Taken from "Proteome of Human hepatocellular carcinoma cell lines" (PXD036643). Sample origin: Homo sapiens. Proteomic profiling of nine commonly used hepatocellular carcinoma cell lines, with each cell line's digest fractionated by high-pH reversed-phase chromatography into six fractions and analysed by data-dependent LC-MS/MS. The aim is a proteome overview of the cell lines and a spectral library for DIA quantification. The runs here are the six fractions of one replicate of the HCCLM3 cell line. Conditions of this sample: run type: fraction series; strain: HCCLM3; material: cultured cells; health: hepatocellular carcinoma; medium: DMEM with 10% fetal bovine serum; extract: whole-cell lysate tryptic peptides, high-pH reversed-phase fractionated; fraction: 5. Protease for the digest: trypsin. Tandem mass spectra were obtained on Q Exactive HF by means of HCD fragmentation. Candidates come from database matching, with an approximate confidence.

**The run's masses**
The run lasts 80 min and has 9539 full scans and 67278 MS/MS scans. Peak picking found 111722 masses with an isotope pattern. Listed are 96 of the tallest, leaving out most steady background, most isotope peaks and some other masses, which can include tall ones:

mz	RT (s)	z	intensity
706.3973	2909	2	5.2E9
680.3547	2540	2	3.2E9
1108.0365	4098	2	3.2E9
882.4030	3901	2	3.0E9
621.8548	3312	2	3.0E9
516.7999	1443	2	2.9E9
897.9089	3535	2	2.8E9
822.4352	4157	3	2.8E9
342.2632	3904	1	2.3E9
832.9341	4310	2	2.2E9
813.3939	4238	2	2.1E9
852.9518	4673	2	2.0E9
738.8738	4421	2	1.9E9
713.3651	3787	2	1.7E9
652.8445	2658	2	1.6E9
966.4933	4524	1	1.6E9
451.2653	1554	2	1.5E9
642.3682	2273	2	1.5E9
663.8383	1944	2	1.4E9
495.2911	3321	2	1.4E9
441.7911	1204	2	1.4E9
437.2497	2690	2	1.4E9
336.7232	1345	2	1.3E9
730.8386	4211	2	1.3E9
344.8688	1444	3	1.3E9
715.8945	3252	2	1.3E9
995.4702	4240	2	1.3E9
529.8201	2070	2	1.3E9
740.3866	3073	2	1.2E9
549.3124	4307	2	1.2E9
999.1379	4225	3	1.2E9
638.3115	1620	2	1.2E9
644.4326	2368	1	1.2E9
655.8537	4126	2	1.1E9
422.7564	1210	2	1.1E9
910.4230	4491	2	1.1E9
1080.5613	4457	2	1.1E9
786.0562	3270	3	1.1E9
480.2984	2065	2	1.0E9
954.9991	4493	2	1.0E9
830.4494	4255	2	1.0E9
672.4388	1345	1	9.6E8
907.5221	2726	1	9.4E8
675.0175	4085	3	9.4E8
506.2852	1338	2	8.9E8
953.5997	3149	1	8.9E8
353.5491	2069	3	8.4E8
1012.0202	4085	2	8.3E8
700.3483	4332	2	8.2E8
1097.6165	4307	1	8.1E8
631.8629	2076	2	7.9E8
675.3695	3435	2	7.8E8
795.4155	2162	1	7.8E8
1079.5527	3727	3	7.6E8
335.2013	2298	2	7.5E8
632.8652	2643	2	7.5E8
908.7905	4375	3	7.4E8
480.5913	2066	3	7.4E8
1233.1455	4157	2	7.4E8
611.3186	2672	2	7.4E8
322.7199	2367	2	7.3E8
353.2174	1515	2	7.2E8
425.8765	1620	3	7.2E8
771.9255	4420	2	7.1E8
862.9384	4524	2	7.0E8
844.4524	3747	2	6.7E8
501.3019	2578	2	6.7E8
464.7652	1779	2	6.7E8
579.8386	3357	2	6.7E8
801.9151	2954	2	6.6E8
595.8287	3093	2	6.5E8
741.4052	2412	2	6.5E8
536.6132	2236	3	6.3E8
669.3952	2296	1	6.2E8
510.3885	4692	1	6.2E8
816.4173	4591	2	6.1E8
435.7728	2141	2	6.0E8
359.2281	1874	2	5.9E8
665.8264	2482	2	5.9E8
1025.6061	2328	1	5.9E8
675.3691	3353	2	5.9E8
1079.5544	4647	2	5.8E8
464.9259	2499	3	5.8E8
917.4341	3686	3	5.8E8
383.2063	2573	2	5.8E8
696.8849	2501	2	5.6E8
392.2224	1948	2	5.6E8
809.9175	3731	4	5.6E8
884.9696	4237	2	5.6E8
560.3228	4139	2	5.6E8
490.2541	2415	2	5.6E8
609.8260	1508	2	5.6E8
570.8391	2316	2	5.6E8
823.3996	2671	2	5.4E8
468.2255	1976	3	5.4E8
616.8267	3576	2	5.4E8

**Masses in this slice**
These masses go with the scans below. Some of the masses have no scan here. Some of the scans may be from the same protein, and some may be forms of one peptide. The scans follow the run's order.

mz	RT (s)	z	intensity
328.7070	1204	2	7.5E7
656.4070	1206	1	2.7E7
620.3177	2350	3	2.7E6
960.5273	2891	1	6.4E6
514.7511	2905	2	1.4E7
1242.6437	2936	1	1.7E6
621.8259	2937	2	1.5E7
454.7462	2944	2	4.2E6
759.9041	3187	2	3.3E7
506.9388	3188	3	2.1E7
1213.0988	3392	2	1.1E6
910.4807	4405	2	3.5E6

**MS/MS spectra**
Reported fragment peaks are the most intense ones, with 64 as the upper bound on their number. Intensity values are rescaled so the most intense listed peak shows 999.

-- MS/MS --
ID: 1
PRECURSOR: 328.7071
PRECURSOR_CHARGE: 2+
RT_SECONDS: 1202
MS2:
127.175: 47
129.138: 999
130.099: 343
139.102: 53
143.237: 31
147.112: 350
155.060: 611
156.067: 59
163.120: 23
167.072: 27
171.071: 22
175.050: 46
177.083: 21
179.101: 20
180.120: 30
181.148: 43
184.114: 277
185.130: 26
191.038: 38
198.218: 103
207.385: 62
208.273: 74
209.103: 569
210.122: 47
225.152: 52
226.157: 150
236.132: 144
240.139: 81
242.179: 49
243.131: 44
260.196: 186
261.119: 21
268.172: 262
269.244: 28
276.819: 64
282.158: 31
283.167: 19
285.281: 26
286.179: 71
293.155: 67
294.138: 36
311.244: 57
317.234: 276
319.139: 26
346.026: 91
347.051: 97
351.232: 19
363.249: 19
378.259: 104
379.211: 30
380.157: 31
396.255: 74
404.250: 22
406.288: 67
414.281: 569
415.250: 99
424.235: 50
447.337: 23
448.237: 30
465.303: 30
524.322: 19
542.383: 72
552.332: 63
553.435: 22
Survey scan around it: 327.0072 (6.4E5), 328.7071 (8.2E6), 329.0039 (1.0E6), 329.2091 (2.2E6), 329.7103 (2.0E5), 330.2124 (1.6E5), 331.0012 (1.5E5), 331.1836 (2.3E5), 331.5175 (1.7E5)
Identified fragments:
| m/z | ion |
|---|---|
| 147.112 | y1 |
| 226.157 | b2 |
| 260.196 | y2 |
| 283.167 | b3 |
| 379.211 | b5-H2O |
What it could be:
  KPGGGLK: 0.90
Source protein: Inter-alpha-trypsin inhibitor heavy chain H4 (ITIH4, Q3T052, Bos taurus), a common contaminant

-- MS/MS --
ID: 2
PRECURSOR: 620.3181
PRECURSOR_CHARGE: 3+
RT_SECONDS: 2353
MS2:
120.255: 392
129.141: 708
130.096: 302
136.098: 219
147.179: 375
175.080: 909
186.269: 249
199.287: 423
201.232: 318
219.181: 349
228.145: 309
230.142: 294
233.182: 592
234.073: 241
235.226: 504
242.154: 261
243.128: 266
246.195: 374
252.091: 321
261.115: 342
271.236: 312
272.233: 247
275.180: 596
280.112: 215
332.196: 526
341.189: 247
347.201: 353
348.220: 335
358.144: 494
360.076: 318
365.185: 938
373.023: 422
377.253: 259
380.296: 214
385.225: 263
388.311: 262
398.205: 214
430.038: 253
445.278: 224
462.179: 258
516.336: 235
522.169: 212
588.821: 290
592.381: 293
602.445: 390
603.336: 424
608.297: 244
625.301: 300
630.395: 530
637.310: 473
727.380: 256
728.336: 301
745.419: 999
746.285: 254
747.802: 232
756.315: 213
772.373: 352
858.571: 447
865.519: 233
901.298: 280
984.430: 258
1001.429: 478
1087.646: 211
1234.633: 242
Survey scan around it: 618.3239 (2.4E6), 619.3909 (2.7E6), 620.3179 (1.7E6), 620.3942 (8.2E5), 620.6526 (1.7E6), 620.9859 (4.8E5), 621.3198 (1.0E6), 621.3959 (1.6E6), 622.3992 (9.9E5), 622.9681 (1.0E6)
Identified fragments:
| m/z | ion |
|---|---|
| 365.185 | b3 |
| 516.336 | y4 |
| 608.297 | b5-NH3 |
| 625.301 | b5 |
| 630.395 | y5 |
| 727.380 | y6-H2O |
| 745.419 | y6 |
| 772.373 | b6 |
| 984.430 | b8-NH3 |
| 1001.429 | b8 |
| 1234.633 | y10 |
What it could be:
  LNHPYFNDLDNQIKK: 0.99
Source protein: Cyclin-dependent kinase 1 (CDK1, P06493)

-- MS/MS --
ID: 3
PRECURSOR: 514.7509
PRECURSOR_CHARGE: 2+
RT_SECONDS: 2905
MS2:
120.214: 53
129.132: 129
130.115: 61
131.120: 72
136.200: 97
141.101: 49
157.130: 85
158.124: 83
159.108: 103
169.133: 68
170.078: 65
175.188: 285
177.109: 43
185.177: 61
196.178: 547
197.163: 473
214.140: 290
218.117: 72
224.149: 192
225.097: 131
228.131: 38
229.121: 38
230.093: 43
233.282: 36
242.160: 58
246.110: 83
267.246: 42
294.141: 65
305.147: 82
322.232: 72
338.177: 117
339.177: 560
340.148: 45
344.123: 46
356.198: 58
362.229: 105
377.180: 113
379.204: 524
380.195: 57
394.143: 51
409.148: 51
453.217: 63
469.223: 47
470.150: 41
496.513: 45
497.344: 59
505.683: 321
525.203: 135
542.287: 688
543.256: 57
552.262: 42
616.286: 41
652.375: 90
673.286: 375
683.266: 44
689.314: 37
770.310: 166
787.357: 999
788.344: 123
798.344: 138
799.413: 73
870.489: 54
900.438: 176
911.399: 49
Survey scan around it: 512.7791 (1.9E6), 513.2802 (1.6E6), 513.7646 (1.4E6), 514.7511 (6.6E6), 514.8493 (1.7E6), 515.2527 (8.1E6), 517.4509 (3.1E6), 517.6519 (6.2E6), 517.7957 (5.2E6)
Identified fragments:
| m/z | ion |
|---|---|
| 338.177 | b3-H2O |
| 339.177 | b3-NH3 |
| 356.198 | b3 |
| 379.204 | y3 |
| 409.148 | internal-NMY |
| 469.223 | b4-H2O |
| 542.287 | y4 |
| 689.314 | b6-H2O |
| 770.310 | y6-NH3 |
| 787.357 | y6 |
| 900.438 | y7 |
What it could be:
  QLNMYGFR: 0.99
Source protein: Heat shock factor protein 1 (HSF1, Q00613) (or a close relative)

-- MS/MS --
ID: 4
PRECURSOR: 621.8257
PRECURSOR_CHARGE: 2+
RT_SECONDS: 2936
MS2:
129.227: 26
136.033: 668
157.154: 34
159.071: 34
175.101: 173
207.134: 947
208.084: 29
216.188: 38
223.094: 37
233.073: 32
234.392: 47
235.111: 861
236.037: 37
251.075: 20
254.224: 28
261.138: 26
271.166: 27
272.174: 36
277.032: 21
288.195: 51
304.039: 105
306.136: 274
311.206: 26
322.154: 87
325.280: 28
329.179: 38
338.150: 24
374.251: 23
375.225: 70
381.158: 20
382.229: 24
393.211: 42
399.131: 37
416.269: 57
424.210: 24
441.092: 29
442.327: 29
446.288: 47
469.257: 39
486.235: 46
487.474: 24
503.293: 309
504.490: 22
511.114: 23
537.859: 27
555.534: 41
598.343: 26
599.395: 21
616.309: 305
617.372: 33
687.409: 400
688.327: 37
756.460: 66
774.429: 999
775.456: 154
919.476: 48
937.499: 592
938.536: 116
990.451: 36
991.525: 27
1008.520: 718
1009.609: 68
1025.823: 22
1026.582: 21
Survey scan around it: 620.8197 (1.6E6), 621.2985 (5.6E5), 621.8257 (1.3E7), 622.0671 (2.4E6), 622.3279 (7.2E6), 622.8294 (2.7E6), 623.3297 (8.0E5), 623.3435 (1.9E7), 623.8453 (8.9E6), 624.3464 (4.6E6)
Identified fragments:
| m/z | ion |
|---|---|
| 235.111 | b2 |
| 271.166 | y2-NH3 |
| 288.195 | y2 |
| 306.136 | b3 |
| 329.179 | internal-LSQ |
| 416.269 | y3 |
| 469.257 | y8^2+ |
| 503.293 | y4 |
| 598.343 | y5-H2O |
| 687.409 | y6 |
| 756.460 | y7-H2O |
| 774.429 | y7 |
| 919.476 | y8-H2O |
| 937.499 | y8 |
| 991.525 | y9-NH3 |
| 1008.520 | y9 |
What it could be:
  AYAYSALSQIR: 0.99
Source protein: Ragulator complex protein LAMTOR1 (LAMTOR1, Q6IAA8)

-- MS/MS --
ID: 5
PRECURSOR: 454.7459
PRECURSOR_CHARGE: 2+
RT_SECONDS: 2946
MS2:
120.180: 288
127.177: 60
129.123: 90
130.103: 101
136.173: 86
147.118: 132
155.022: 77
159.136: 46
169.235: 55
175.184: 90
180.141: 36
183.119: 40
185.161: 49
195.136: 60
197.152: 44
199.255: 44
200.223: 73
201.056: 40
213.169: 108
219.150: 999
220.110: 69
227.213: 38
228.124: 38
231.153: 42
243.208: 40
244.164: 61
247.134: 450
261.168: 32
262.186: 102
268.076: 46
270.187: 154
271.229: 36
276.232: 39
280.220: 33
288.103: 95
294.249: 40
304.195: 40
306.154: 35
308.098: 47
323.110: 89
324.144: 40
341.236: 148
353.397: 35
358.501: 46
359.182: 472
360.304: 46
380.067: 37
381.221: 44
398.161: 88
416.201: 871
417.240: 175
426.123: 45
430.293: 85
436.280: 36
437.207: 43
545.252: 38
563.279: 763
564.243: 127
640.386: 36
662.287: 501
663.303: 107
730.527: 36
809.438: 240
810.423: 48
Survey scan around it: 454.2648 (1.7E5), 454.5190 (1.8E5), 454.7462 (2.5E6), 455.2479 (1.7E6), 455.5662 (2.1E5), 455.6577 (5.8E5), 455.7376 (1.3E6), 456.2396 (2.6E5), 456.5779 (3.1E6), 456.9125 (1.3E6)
Identified fragments:
| m/z | ion |
|---|---|
| 147.118 | y1 |
| 219.150 | a2 |
| 247.134 | b2 |
| 359.182 | y3 |
| 416.201 | y4 |
| 545.252 | y5-H2O |
| 563.279 | y5 |
| 809.438 | y7 |
What it could be:
  VFVFGPDK: 0.99
Source protein: Peroxiredoxin-6 (PRDX6, P30041)

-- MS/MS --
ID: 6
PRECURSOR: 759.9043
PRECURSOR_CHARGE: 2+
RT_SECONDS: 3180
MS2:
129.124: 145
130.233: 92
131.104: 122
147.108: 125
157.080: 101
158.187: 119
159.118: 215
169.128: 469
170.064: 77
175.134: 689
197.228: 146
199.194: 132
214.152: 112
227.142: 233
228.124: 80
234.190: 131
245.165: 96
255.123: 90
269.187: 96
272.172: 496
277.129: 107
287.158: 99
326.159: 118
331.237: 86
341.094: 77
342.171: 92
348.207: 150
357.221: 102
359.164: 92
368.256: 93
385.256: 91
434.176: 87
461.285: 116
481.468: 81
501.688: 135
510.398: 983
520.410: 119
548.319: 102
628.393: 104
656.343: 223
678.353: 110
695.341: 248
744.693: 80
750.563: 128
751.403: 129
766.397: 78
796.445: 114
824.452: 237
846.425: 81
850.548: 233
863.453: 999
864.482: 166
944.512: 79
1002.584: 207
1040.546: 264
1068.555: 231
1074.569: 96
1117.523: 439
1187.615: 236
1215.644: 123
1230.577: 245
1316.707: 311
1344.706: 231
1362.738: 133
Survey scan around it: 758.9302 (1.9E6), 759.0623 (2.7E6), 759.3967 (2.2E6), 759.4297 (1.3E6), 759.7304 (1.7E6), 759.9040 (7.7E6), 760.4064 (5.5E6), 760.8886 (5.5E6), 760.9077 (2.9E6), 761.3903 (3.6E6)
Identified fragments:
| m/z | ion |
|---|---|
| 385.256 | b4 |
| 695.341 | y5 |
| 751.403 | precursor-NH3^2+ |
| 766.397 | y6 |
| 824.452 | b8 |
| 846.425 | y7-NH3 |
| 863.453 | y7 |
| 1068.555 | b10 |
| 1117.523 | y9-NH3 |
| 1215.644 | b11 |
| 1316.707 | a12 |
| 1344.706 | b12 |
What it could be:
  SALIDRPAPFFER: 0.99
Source protein: Band 4.1-like protein 1 (EPB41L1, Q9H4G0)

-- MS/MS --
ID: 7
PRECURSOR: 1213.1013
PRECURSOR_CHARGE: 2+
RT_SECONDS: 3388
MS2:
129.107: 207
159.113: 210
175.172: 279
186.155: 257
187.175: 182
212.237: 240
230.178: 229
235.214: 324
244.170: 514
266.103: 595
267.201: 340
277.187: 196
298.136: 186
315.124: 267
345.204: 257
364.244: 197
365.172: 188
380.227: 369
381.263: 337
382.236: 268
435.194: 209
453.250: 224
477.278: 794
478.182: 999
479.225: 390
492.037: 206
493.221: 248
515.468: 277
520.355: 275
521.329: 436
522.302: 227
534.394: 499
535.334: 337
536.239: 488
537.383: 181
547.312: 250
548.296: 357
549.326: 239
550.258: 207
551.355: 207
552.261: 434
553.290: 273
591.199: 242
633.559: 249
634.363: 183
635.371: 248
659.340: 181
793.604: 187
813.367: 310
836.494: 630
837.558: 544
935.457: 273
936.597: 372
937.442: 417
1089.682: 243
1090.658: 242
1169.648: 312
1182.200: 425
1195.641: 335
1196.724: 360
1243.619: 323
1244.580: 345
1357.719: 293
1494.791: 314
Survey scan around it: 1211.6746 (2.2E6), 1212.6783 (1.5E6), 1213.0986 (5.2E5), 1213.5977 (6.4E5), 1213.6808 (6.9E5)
Identified fragments:
| m/z | ion |
|---|---|
| 315.124 | b3 |
| 478.182 | b4 |
| 547.312 | y4 |
| 659.340 | y5-NH3 |
| 1243.619 | y10 |
What it could be:
  GQEYINNIHLTHSLEEC(cam)LVR: 0.60
  VPM(ox)PSLIAENNC(cam)RC(cam)PGPVRGGK: 0.15
The fragments do not clearly separate these candidates.
Source protein: E3 ubiquitin-protein ligase XIAP (XIAP, P98170), if the peptide is right

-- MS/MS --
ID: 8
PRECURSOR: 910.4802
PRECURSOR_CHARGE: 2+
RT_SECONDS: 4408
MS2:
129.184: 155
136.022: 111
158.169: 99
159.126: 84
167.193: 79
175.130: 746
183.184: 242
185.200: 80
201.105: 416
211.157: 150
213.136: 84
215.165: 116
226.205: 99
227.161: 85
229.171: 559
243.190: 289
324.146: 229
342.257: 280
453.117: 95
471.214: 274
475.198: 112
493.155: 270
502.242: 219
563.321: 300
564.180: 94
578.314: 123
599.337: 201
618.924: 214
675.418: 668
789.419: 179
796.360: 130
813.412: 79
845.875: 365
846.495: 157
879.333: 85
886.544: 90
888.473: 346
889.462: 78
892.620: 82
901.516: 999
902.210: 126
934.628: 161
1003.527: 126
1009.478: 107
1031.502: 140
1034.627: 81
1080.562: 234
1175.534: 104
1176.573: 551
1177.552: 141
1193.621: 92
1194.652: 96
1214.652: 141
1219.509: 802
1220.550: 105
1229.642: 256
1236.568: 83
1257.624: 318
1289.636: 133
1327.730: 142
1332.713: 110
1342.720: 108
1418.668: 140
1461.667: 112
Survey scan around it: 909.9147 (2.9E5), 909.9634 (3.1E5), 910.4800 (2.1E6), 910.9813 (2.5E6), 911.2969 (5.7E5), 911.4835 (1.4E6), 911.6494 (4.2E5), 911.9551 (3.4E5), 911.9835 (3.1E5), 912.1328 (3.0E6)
Identified fragments:
| m/z | ion |
|---|---|
| 475.198 | b4-H2O |
| 563.321 | y4 |
| 789.419 | y6 |
| 1003.527 | a9 |
| 1031.502 | b9 |
| 1214.652 | y10 |
| 1229.642 | a11 |
| 1257.624 | b11 |
| 1327.730 | y11 |
What it could be:
  EVIELPLTNPELFQR with a sodium ion in place of a proton (+21.982 Da); the site is not settled: 0.40
Source protein: 26S proteasome regulatory subunit 10B (PSMC6, P62333), if the peptide is right

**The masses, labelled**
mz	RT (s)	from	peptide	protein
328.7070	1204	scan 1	KPGGGLK	ITIH4 of Bos taurus, a contaminant
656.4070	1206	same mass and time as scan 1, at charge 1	KPGGGLK	ITIH4 of Bos taurus, a contaminant
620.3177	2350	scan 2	LNHPYFNDLDNQIKK	CDK1
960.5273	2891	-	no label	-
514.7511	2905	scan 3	QLNMYGFR	HSF1 (or a close relative)
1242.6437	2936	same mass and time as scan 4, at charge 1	AYAYSALSQIR	LAMTOR1
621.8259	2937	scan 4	AYAYSALSQIR	LAMTOR1
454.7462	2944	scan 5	VFVFGPDK	PRDX6
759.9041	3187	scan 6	SALIDRPAPFFER	EPB41L1
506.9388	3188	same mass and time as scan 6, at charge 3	SALIDRPAPFFER	EPB41L1
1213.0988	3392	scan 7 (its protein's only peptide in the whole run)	GQEYINNIHLTHSLEEC(cam)LVR (uncertain)	XIAP, if the peptide is right (rests on one peptide)
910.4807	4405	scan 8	EVIELPLTNPELFQR with a sodium ion in place of a proton (+21.982 Da); the site is not settled (only a guess)	PSMC6, if the peptide is right